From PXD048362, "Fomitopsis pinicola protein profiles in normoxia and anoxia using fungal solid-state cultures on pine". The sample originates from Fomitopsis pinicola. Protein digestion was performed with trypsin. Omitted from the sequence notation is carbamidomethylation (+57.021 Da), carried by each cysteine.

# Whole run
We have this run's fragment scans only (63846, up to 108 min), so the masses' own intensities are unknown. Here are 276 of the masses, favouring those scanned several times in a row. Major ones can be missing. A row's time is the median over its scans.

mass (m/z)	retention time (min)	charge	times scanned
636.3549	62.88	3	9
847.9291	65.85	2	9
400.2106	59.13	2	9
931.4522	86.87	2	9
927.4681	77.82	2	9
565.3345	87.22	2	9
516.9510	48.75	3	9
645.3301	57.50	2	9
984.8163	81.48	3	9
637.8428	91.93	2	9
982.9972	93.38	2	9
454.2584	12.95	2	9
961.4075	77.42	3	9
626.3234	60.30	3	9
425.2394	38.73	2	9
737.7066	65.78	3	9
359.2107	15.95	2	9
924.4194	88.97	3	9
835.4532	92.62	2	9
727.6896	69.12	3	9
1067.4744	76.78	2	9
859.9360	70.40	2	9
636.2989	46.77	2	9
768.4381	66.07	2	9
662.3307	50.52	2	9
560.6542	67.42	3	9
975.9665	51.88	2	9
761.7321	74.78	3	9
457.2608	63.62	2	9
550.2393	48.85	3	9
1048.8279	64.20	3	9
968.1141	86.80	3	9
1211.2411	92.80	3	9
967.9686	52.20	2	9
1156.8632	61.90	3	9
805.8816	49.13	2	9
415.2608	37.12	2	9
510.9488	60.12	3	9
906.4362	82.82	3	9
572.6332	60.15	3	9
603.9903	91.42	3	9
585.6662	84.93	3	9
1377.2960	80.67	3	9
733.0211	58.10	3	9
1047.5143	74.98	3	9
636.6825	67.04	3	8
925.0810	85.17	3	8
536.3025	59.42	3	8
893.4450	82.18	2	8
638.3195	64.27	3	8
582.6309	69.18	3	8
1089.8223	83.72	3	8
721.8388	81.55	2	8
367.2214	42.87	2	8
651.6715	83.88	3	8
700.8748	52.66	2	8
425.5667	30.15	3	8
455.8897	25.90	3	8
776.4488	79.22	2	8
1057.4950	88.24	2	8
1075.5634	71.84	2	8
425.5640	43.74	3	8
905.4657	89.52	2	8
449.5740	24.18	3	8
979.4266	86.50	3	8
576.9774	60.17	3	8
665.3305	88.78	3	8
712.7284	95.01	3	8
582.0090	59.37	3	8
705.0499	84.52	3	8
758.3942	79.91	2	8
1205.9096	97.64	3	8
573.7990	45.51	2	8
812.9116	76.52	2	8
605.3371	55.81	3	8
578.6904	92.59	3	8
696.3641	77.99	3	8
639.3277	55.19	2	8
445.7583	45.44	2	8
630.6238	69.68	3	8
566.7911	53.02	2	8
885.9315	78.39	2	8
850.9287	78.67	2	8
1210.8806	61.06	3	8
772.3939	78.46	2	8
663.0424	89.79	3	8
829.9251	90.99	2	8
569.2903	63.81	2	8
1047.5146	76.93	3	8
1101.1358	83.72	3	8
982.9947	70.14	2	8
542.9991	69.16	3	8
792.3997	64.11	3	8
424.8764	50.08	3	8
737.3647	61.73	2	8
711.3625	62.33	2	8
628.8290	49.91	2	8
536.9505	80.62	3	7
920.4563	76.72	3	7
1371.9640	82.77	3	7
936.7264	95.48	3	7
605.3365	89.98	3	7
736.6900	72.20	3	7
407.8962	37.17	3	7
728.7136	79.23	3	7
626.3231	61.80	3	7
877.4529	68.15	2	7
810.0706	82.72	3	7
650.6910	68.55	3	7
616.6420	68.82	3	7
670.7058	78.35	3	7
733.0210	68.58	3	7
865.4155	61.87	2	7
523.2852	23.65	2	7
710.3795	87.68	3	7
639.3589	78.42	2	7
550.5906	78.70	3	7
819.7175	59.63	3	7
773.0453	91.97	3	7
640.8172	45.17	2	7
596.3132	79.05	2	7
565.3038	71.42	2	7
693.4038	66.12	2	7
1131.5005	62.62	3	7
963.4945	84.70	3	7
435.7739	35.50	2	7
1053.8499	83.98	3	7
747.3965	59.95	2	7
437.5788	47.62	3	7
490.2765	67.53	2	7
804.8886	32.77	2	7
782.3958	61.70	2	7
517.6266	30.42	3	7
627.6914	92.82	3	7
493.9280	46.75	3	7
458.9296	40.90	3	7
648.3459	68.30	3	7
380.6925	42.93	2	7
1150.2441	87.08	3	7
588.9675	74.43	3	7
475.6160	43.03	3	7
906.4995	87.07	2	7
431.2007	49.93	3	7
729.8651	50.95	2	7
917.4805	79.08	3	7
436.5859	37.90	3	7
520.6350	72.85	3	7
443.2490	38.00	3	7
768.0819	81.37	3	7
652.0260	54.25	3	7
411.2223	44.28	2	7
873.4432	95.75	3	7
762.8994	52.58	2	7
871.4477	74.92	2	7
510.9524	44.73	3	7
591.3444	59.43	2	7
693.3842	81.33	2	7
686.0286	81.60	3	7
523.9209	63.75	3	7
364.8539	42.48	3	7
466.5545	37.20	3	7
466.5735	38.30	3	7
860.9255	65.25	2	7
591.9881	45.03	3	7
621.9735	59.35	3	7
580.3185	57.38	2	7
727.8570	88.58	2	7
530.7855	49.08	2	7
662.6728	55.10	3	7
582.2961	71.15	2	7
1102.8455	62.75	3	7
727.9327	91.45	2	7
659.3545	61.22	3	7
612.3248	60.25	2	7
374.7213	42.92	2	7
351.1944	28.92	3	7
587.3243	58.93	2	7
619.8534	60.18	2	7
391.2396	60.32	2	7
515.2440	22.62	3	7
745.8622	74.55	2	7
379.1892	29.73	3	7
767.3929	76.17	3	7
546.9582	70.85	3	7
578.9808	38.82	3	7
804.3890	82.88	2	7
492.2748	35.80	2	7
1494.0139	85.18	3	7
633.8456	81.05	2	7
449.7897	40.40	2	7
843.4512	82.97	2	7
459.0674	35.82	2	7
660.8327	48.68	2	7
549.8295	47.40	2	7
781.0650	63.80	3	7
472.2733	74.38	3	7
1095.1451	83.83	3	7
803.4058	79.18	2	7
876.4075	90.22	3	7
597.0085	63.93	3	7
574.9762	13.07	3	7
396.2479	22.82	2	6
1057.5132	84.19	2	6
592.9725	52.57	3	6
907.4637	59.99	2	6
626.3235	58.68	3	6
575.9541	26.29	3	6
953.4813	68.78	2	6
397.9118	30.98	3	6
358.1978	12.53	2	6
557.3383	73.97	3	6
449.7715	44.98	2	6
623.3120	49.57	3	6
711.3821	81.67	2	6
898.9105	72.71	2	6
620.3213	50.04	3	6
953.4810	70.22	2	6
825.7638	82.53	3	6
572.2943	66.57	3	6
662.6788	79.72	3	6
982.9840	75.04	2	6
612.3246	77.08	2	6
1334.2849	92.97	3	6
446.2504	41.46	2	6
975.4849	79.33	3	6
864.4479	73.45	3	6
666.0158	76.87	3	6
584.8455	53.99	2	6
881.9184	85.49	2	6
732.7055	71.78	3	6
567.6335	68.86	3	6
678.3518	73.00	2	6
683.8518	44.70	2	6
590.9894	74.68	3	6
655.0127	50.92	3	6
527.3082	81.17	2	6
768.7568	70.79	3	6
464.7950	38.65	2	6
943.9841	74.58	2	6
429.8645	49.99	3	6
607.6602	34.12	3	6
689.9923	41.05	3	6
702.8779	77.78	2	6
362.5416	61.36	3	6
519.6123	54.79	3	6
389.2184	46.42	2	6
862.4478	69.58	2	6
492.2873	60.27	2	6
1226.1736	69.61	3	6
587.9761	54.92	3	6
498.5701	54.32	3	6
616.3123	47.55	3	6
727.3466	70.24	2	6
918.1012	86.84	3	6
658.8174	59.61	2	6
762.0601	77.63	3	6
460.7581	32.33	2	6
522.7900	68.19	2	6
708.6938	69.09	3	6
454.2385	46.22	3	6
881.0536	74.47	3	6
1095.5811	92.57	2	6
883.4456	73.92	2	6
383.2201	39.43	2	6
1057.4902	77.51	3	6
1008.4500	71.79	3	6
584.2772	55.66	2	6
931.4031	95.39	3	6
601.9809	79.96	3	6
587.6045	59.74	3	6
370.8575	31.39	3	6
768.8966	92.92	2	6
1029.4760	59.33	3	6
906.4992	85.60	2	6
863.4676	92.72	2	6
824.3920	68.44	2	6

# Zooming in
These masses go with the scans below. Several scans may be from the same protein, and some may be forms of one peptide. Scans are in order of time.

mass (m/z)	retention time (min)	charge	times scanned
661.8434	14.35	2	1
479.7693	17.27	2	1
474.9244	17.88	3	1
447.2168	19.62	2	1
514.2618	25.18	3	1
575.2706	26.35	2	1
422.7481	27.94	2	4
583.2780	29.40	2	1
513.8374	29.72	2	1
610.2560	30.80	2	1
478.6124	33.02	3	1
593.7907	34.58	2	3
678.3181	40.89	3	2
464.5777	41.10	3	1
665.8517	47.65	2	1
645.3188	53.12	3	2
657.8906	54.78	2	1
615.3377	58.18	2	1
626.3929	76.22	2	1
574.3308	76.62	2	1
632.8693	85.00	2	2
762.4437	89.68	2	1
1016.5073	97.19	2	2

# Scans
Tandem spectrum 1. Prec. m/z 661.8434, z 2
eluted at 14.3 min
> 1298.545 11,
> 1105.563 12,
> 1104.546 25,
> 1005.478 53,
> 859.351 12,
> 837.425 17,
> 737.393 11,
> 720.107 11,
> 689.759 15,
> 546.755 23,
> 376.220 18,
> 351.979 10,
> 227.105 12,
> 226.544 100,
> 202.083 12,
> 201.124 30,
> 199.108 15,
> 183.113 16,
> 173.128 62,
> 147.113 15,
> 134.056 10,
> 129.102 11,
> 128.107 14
Best hit: none found

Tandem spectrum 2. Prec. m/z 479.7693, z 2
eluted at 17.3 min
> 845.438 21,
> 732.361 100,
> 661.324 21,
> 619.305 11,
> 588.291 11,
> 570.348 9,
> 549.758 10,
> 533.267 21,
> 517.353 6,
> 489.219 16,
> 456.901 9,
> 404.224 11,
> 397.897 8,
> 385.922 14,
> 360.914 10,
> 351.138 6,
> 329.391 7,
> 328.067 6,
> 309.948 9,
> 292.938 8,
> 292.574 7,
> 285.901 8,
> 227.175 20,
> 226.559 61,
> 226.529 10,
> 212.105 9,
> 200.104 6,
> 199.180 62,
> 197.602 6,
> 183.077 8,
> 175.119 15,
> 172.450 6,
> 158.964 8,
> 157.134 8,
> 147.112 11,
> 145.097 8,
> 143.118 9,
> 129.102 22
Best hit: LLAQETQR
Reliability: 0.99
From: General negative regulator of transcription subunit 1 (FOMPIDRAFT_1059574, S8EB64, Fomitopsis schrenkii)
Annotated peaks: {"175.119": "y1", "199.180": "a2", "200.104": "internal AQ", "227.175": "b2", "404.224": "y3", "533.267": "y4", "661.324": "y5", "732.361": "y6", "845.438": "y7"}

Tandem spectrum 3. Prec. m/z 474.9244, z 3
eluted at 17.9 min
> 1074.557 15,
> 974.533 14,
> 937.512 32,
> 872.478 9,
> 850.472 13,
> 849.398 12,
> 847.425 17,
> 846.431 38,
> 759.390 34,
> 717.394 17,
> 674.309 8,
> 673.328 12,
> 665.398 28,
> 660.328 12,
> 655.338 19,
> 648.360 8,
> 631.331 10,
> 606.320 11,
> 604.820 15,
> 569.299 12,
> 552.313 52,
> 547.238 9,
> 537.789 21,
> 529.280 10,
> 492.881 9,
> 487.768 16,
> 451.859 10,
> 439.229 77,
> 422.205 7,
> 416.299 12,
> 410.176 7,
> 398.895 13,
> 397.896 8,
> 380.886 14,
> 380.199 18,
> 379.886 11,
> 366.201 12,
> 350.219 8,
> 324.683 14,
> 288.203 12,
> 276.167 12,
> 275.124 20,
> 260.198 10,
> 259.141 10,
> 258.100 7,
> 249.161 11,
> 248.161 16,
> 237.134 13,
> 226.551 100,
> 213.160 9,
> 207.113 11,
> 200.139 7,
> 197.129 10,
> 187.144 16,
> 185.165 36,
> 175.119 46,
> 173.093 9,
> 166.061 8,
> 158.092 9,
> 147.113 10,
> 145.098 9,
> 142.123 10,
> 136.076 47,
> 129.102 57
Best hit: LTAYKEDADKIR
Reliability: 0.99
From: Importin N-terminal domain-containing protein (FOMPIDRAFT_1141460, S8G104, Fomitopsis schrenkii)
Annotated peaks: {"136.076": "imm. Y", "158.092": "y1-NH3", "175.119": "y1", "187.144": "a2", "197.129": "b2-H2O", "200.139": "y3-NH3^2", "288.203": "y2", "416.299": "y3", "487.768": "y8^2", "569.299": "y9^2", "604.820": "y10^2", "655.338": "y11^2", "717.394": "y6", "846.431": "y7", "974.533": "y8"}
Probable co-eluting peptide: IVHHSGQLIYTR (3+, m/z 475.27): b2 213.160, y2 276.167, b3 350.219, y3 439.229, y4 552.313, b6 631.331, y5 665.398, b7 759.390, b8 872.478, y8 937.512

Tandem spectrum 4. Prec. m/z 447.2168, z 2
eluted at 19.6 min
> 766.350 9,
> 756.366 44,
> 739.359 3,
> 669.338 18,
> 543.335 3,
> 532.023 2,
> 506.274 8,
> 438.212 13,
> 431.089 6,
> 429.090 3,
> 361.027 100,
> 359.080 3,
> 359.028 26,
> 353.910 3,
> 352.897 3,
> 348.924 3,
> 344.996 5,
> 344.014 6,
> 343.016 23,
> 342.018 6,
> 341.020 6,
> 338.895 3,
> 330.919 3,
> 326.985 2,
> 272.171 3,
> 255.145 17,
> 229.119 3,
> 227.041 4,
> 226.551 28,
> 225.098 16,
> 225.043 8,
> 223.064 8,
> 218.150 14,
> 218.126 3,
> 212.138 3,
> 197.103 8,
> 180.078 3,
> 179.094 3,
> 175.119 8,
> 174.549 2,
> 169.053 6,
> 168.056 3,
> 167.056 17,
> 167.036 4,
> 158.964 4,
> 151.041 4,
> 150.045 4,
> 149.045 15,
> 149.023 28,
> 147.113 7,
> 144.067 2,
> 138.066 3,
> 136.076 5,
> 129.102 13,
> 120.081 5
Best hit: HSYSFPR
Reliability: 0.99
From: L-type lectin-like domain-containing protein (FOMPIDRAFT_1023801, S8E5T3, Fomitopsis schrenkii)
Annotated peaks: {"120.081": "imm. F", "136.076": "imm. Y", "175.119": "y1", "197.103": "a2", "225.098": "b2", "255.145": "y2-NH3", "272.171": "y2", "438.212": "prec-H2O^2", "506.274": "y4", "669.338": "y5", "756.366": "y6"}

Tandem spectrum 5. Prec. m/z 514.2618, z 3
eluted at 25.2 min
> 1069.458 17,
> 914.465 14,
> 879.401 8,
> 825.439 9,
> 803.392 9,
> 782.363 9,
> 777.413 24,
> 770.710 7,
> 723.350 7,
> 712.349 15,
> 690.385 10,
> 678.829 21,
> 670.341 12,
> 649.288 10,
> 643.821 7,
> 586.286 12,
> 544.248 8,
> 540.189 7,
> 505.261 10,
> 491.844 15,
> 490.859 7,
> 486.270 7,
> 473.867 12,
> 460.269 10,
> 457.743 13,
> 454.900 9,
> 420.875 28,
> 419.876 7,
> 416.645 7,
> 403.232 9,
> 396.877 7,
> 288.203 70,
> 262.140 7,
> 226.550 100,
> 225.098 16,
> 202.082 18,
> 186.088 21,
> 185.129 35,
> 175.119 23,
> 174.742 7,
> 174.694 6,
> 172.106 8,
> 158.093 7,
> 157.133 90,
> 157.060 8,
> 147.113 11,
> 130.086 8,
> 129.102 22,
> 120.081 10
Best hit: AIANAGEHSSSIDLR
Reliability: 0.99
From: General negative regulator of transcription subunit 1 (FOMPIDRAFT_1059574, S8EB64, Fomitopsis schrenkii)
Annotated peaks: {"157.133": "a2", "158.093": "y1-NH3", "175.119": "y1", "185.129": "b2", "186.088": "internal AN", "225.098": "internal HS", "288.203": "y2", "403.232": "y3", "457.743": "y8^2", "586.286": "y11^2", "678.829": "y13^2", "690.385": "y6", "777.413": "y7", "914.465": "y8"}

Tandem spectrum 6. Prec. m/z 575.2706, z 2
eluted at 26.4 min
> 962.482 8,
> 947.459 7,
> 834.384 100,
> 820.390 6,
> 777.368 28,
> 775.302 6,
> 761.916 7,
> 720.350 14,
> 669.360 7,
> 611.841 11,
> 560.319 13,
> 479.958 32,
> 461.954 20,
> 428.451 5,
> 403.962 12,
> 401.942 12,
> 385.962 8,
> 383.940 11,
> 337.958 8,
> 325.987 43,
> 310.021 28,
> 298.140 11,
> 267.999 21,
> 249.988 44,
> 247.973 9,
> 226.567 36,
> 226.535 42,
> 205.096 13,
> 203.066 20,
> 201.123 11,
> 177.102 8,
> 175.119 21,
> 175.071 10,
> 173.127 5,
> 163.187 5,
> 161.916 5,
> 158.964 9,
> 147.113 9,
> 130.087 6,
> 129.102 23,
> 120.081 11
Best hit: DSLGGCSANLR
Reliability: 0.99
From: L-type lectin-like domain-containing protein (FOMPIDRAFT_1023801, S8E5T3, Fomitopsis schrenkii)
Annotated peaks: {"175.071": "a2", "175.119": "y1", "203.066": "b2", "298.140": "b3-H2O", "560.319": "y5", "720.350": "y6", "777.368": "y7", "834.384": "y8", "947.459": "y9"}

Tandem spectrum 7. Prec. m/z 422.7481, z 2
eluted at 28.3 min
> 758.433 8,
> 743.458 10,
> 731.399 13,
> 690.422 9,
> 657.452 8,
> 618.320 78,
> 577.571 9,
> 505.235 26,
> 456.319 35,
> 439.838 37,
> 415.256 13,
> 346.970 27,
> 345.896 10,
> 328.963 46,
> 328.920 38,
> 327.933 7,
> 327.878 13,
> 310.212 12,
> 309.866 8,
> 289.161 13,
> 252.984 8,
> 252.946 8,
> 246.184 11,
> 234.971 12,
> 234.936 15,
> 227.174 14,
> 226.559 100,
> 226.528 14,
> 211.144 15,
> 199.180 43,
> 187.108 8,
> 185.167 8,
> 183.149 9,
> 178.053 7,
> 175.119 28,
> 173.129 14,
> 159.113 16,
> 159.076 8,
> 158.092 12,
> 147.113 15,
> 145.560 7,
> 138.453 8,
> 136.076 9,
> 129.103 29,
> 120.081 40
Best hit: LLLSENR
Reliability: 0.80
From: General negative regulator of transcription subunit 1 (FOMPIDRAFT_1059574, S8EB64, Fomitopsis schrenkii), if the peptide is right
Annotated peaks: {"158.092": "y1-NH3", "175.119": "y1", "199.180": "a2", "227.174": "b2", "289.161": "y2", "505.235": "y4", "618.320": "y5", "731.399": "y6"}

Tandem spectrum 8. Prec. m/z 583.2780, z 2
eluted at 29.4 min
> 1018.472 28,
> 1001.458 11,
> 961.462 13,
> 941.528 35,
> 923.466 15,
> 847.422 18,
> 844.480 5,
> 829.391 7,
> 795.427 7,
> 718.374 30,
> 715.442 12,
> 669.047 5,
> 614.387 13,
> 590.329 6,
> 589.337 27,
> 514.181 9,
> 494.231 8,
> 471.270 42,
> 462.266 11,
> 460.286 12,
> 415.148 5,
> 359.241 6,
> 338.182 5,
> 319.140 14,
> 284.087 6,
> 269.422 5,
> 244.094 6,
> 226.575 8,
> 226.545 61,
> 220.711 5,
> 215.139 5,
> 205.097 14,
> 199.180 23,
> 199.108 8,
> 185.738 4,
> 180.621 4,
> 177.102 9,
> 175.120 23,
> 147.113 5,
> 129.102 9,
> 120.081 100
Best hit: FGNEEETALR
Reliability: 0.99
From: Importin N-terminal domain-containing protein (FOMPIDRAFT_1141460, S8G104, Fomitopsis schrenkii)
Annotated peaks: {"120.081": "imm. F", "175.120": "y1", "177.102": "a2", "205.097": "b2", "244.094": "internal NE", "319.140": "b3", "359.241": "y3", "460.286": "y4", "589.337": "y5", "718.374": "y6", "829.391": "y7-H2O", "847.422": "y7", "961.462": "y8", "1001.458": "y9-NH3", "1018.472": "y9"}

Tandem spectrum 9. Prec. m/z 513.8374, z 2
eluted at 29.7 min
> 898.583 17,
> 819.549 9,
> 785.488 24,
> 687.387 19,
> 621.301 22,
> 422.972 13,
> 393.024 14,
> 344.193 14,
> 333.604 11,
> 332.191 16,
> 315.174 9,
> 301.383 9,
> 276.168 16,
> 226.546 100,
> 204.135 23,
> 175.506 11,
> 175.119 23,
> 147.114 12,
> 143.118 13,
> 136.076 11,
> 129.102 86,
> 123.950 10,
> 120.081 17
Best hit: KLVQLLQGK
Reliability: 0.99
From: Importin N-terminal domain-containing protein (FOMPIDRAFT_1141460, S8G104, Fomitopsis schrenkii)
Annotated peaks: {"129.102": "y1-H2O", "147.114": "y1", "204.135": "y2", "332.191": "y3", "785.488": "y7", "898.583": "y8"}

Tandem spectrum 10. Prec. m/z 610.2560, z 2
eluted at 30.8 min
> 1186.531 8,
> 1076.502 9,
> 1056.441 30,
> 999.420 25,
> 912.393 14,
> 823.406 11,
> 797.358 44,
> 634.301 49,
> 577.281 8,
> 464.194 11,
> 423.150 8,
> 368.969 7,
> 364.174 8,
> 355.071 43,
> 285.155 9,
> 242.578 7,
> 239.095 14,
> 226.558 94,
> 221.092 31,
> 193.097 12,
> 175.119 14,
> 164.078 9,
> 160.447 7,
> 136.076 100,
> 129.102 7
Best hit: YGSDYGICER
Reliability: 0.99
From: Importin N-terminal domain-containing protein (FOMPIDRAFT_1141460, S8G104, Fomitopsis schrenkii)
Annotated peaks: {"136.076": "imm. Y", "175.119": "y1", "193.097": "a2", "221.092": "b2", "423.150": "b4", "464.194": "y3", "577.281": "y4", "634.301": "y5", "797.358": "y6", "912.393": "y7", "999.420": "y8", "1056.441": "y9"}

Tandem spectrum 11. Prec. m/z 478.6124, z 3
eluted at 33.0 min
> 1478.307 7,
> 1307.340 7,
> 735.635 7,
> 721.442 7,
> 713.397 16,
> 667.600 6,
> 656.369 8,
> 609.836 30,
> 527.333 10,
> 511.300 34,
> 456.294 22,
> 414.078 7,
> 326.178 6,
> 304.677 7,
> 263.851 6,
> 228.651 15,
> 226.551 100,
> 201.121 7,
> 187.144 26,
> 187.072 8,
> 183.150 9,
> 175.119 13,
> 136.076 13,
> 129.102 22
Best hit: RPSVAPIGEAPIAR
Reliability: 0.99
From: General negative regulator of transcription subunit 1 (FOMPIDRAFT_1059574, S8EB64, Fomitopsis schrenkii)
Annotated peaks: {"175.119": "y1", "228.651": "y4^2", "304.677": "b6^2", "456.294": "y4", "511.300": "b5", "527.333": "y5", "656.369": "y6", "713.397": "y7", "721.442": "b7"}

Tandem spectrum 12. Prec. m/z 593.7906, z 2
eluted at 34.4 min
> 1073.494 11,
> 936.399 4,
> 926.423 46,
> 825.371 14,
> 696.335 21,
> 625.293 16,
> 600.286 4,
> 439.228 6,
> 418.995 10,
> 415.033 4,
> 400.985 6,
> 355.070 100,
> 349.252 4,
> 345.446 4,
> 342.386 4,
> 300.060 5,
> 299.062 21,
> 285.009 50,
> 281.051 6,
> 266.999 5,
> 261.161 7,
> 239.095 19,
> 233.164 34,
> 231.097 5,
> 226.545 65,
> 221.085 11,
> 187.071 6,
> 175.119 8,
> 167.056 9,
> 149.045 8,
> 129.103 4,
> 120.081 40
Best hit: IFTEAGETYR
Reliability: 0.99
From: Importin N-terminal domain-containing protein (FOMPIDRAFT_1141460, S8G104, Fomitopsis schrenkii)
Annotated peaks: {"120.081": "imm. F", "175.119": "y1", "233.164": "a2", "261.161": "b2", "439.228": "y3", "625.293": "y5", "696.335": "y6", "825.371": "y7", "926.423": "y8", "1073.494": "y9"}

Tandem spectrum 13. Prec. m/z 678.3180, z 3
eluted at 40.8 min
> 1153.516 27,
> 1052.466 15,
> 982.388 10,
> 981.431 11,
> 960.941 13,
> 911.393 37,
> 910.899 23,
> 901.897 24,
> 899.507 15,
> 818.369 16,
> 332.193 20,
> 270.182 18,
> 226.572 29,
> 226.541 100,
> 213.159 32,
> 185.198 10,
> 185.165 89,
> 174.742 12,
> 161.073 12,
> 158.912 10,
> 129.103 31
Best hit: IVGMLGDGHTAYDQAGDGQK
Reliability: 0.90
From: L-type lectin-like domain-containing protein (FOMPIDRAFT_1023801, S8E5T3, Fomitopsis schrenkii)
Annotated peaks: {"129.103": "y1-H2O", "185.165": "a2", "213.159": "b2", "270.182": "b3", "332.193": "y3", "818.369": "y8", "901.897": "y18-H2O^2", "910.899": "y18^2", "911.393": "y18^2 13C", "981.431": "y9", "1052.466": "y10", "1153.516": "y11"}

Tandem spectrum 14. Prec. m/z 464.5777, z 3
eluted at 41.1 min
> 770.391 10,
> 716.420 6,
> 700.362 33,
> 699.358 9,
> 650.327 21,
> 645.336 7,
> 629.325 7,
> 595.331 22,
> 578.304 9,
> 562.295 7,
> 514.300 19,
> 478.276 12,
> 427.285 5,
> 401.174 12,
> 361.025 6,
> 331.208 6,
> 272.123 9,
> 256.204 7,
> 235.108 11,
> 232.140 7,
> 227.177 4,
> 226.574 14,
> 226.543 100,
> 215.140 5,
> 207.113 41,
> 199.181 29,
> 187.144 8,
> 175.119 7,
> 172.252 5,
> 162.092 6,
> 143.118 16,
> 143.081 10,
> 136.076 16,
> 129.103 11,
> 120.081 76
Best hit: RPVGQGFGDFVGR
Reliability: 0.99
From: L-type lectin-like domain-containing protein (FOMPIDRAFT_1023801, S8E5T3, Fomitopsis schrenkii)
Annotated peaks: {"120.081": "imm. F", "175.119": "y1", "232.140": "y2", "331.208": "y3", "478.276": "y4", "578.304": "b6-NH3", "595.331": "b6", "650.327": "y6"}

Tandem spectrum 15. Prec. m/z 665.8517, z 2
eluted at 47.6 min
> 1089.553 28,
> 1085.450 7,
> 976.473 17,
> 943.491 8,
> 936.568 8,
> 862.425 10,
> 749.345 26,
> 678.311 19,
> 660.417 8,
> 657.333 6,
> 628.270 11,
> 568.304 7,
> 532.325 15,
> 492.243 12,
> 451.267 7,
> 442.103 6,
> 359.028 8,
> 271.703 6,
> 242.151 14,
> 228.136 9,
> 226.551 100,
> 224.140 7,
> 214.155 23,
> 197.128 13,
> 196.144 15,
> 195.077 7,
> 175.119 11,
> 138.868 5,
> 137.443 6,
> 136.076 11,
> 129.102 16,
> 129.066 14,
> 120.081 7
Best hit: QILNLAADSTER
Reliability: 0.99
From: General negative regulator of transcription subunit 1 (FOMPIDRAFT_1059574, S8EB64, Fomitopsis schrenkii)
Annotated peaks: {"175.119": "y1", "214.155": "a2", "224.140": "b2-H2O", "242.151": "b2", "451.267": "b4-H2O", "492.243": "y4", "678.311": "y6", "749.345": "y7", "862.425": "y8", "976.473": "y9", "1089.553": "y10"}

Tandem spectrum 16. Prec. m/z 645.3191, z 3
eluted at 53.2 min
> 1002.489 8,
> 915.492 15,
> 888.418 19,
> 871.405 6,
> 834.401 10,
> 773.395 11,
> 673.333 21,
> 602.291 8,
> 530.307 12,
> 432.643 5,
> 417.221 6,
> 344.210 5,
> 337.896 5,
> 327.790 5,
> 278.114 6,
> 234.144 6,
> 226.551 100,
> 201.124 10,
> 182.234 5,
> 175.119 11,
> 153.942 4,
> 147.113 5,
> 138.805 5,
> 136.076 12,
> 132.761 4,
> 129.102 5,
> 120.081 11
Best hit: THSIYAPYIDQDLQNR
Reliability: 0.90
From: L-type lectin-like domain-containing protein (FOMPIDRAFT_1023801, S8E5T3, Fomitopsis schrenkii)
Annotated peaks: {"136.076": "imm. Y", "175.119": "y1", "417.221": "y3", "530.307": "y4", "602.291": "b5", "673.333": "b6", "773.395": "y6", "888.418": "y7"}

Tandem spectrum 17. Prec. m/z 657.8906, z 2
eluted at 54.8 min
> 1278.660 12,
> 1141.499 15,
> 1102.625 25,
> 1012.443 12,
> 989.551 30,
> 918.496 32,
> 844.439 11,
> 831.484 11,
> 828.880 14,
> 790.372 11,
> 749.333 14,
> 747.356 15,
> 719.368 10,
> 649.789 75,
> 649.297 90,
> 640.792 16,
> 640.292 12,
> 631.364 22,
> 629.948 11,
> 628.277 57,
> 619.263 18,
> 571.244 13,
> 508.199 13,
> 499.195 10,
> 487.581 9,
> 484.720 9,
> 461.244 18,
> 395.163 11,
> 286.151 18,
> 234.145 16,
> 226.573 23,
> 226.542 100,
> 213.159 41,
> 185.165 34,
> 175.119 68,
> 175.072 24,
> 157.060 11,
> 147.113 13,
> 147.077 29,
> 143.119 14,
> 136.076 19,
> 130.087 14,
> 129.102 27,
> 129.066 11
Best hit: LVLASSIVAGQTR
Reliability: 0.99
From: General negative regulator of transcription subunit 1 (FOMPIDRAFT_1059574, S8EB64, Fomitopsis schrenkii)
Annotated peaks: {"175.119": "y1", "185.165": "a2", "213.159": "b2", "461.244": "y4", "631.364": "y6", "831.484": "y8", "918.496": "y9", "989.551": "y10", "1102.625": "y11"}

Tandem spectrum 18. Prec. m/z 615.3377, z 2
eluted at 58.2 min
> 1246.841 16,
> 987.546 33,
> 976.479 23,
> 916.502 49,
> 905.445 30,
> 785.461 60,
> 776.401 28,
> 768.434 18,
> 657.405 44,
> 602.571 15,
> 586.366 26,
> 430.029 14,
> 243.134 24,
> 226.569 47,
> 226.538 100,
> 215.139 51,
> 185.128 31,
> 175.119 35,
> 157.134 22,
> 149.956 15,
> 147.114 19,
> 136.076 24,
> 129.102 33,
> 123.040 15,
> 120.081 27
Best hit: ELAMQAANIIR
Reliability: 0.99
From: General negative regulator of transcription subunit 1 (FOMPIDRAFT_1059574, S8EB64, Fomitopsis schrenkii)
Annotated peaks: {"157.134": "internal LA-CO", "175.119": "y1", "185.128": "internal LA", "215.139": "a2", "243.134": "b2", "586.366": "y5", "657.405": "y6", "768.434": "y7-NH3", "785.461": "y7", "916.502": "y8", "987.546": "y9"}

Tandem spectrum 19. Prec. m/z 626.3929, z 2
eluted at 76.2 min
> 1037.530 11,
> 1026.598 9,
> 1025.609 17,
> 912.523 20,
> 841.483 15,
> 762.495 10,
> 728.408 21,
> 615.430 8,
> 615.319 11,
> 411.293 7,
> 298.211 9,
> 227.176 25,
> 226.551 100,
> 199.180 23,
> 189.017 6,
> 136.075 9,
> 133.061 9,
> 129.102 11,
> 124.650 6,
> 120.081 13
Best hit: LLIAILQNTPR
Reliability: 0.99
From: General negative regulator of transcription subunit 1 (FOMPIDRAFT_1059574, S8EB64, Fomitopsis schrenkii)
Annotated peaks: {"199.180": "a2", "227.176": "b2", "298.211": "internal LIA", "411.293": "b4", "615.319": "y5", "728.408": "y6", "841.483": "y7", "912.523": "y8", "1025.609": "y9"}

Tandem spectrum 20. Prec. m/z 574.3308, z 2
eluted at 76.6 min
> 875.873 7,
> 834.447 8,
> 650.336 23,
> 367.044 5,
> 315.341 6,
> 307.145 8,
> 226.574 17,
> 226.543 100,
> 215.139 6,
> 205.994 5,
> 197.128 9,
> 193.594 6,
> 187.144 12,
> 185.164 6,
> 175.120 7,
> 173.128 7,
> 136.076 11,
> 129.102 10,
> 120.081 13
Best hit: LTVAIPFVCK
Reliability: 0.90
From: General negative regulator of transcription subunit 1 (FOMPIDRAFT_1059574, S8EB64, Fomitopsis schrenkii)
Annotated peaks: {"120.081": "imm. F", "129.102": "y1-H2O", "187.144": "a2", "197.128": "b2-H2O", "215.139": "b2", "307.145": "y2", "650.336": "y5", "834.447": "y7"}

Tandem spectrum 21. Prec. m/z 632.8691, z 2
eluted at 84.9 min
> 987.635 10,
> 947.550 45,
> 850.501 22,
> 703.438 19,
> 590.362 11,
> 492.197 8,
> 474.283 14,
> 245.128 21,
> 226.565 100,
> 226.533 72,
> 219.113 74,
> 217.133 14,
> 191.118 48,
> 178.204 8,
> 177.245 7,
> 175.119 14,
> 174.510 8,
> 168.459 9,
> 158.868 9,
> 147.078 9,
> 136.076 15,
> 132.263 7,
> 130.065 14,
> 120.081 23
Best hit: AFVPFITQLTK
Reliability: 0.99
From: General negative regulator of transcription subunit 1 (FOMPIDRAFT_1059574, S8EB64, Fomitopsis schrenkii)
Annotated peaks: {"120.081": "imm. F", "191.118": "a2", "217.133": "internal PF-CO", "219.113": "b2", "245.128": "internal PF", "474.283": "y8^2", "590.362": "y5", "703.438": "y6", "850.501": "y7", "947.550": "y8"}

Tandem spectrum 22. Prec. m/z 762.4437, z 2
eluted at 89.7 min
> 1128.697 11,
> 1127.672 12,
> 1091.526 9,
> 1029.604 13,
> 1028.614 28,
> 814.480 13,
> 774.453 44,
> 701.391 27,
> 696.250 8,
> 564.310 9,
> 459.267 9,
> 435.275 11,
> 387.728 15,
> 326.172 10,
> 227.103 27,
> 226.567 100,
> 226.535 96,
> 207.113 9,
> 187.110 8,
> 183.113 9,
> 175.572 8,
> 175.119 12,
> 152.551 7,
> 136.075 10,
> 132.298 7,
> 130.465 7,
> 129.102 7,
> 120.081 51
Best hit: VAPEVTLLLENVAR
Reliability: 0.90
From: General negative regulator of transcription subunit 1 (FOMPIDRAFT_1059574, S8EB64, Fomitopsis schrenkii)
Annotated peaks: {"175.119": "y1", "459.267": "y4", "701.391": "y6", "814.480": "y7", "1028.614": "y9", "1127.672": "y10"}

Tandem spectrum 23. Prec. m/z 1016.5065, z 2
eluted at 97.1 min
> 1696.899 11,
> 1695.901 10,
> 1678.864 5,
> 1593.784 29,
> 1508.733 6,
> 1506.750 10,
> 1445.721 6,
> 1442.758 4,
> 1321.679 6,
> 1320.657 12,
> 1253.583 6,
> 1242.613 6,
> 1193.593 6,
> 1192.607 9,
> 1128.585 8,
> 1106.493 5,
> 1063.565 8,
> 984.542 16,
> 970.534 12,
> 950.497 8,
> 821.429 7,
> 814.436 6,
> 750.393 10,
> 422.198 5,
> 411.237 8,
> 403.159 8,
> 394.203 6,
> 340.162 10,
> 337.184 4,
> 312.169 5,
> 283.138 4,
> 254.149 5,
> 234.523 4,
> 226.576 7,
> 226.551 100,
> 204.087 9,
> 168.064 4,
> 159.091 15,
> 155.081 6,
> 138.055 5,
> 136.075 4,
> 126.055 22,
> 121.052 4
Best hit: GPNAVSWQEIEAPLFSMR
Reliability: 0.99
From: Importin N-terminal domain-containing protein (FOMPIDRAFT_1141460, S8G104, Fomitopsis schrenkii)
Annotated peaks: {"155.081": "b2", "159.091": "imm. W", "283.138": "internal PNA", "312.169": "a4", "340.162": "b4", "422.198": "b5-NH3", "750.393": "y6", "821.429": "y7", "1063.565": "y9", "1192.607": "y10", "1320.657": "y11", "1506.750": "y12", "1593.784": "y13"}

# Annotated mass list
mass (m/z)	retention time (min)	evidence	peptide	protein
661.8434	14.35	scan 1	unknown	-
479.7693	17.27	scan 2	LLAQETQR	General negative regulator of transcription subunit 1 (S8EB64)
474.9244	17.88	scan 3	LTAYKEDADKIR	Importin N-terminal domain-containing protein (S8G104)
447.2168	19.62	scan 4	HSYSFPR	L-type lectin-like domain-containing protein (S8E5T3)
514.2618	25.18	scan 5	AIANAGEHSSSIDLR	General negative regulator of transcription subunit 1 (S8EB64)
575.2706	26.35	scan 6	DSLGGCSANLR	L-type lectin-like domain-containing protein (S8E5T3)
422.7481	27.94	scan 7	LLLSENR (uncertain)	General negative regulator of transcription subunit 1 (S8EB64), if the peptide is right
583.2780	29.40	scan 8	FGNEEETALR	Importin N-terminal domain-containing protein (S8G104)
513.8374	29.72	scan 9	KLVQLLQGK	Importin N-terminal domain-containing protein (S8G104)
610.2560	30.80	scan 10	YGSDYGICER	Importin N-terminal domain-containing protein (S8G104)
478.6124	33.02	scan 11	RPSVAPIGEAPIAR	General negative regulator of transcription subunit 1 (S8EB64)
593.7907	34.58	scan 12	IFTEAGETYR	Importin N-terminal domain-containing protein (S8G104)
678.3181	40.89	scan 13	IVGMLGDGHTAYDQAGDGQK	L-type lectin-like domain-containing protein (S8E5T3)
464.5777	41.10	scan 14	RPVGQGFGDFVGR	L-type lectin-like domain-containing protein (S8E5T3)
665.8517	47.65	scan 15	QILNLAADSTER	General negative regulator of transcription subunit 1 (S8EB64)
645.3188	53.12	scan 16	THSIYAPYIDQDLQNR	L-type lectin-like domain-containing protein (S8E5T3)
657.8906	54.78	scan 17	LVLASSIVAGQTR	General negative regulator of transcription subunit 1 (S8EB64)
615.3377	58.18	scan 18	ELAMQAANIIR	General negative regulator of transcription subunit 1 (S8EB64)
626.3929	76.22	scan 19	LLIAILQNTPR	General negative regulator of transcription subunit 1 (S8EB64)
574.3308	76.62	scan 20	LTVAIPFVCK	General negative regulator of transcription subunit 1 (S8EB64)
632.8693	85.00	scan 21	AFVPFITQLTK	General negative regulator of transcription subunit 1 (S8EB64)
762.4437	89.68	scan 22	VAPEVTLLLENVAR	General negative regulator of transcription subunit 1 (S8EB64)
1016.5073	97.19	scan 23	GPNAVSWQEIEAPLFSMR	Importin N-terminal domain-containing protein (S8G104)

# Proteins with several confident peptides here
- Scans 2, 5, 11, 15, 17, 18, 19, 20, 21 and 22: 10 peptides of General negative regulator of transcription subunit 1 (FOMPIDRAFT_1059574, S8EB64, Fomitopsis schrenkii). These scans cover residues 83-90, 133-145, 147-157, 337-347, 818-832, 999-1008, 1440-1451, 1600-1613, 1648-1658 and 2112-2125 of its 2130 residues. Scan 7 may belong here too.
- Scans 3, 8, 9, 10, 12 and 23: 6 peptides of Importin N-terminal domain-containing protein (FOMPIDRAFT_1141460, S8G104, Fomitopsis schrenkii). These scans cover residues 275-286, 291-300, 423-440, 647-656, 706-715 and 728-736 of its 932 residues.
- Scans 4, 6, 13, 14 and 16: 5 peptides of L-type lectin-like domain-containing protein (FOMPIDRAFT_1023801, S8E5T3, Fomitopsis schrenkii). These scans cover residues 38-53, 149-186 and 307-319 of its 335 residues.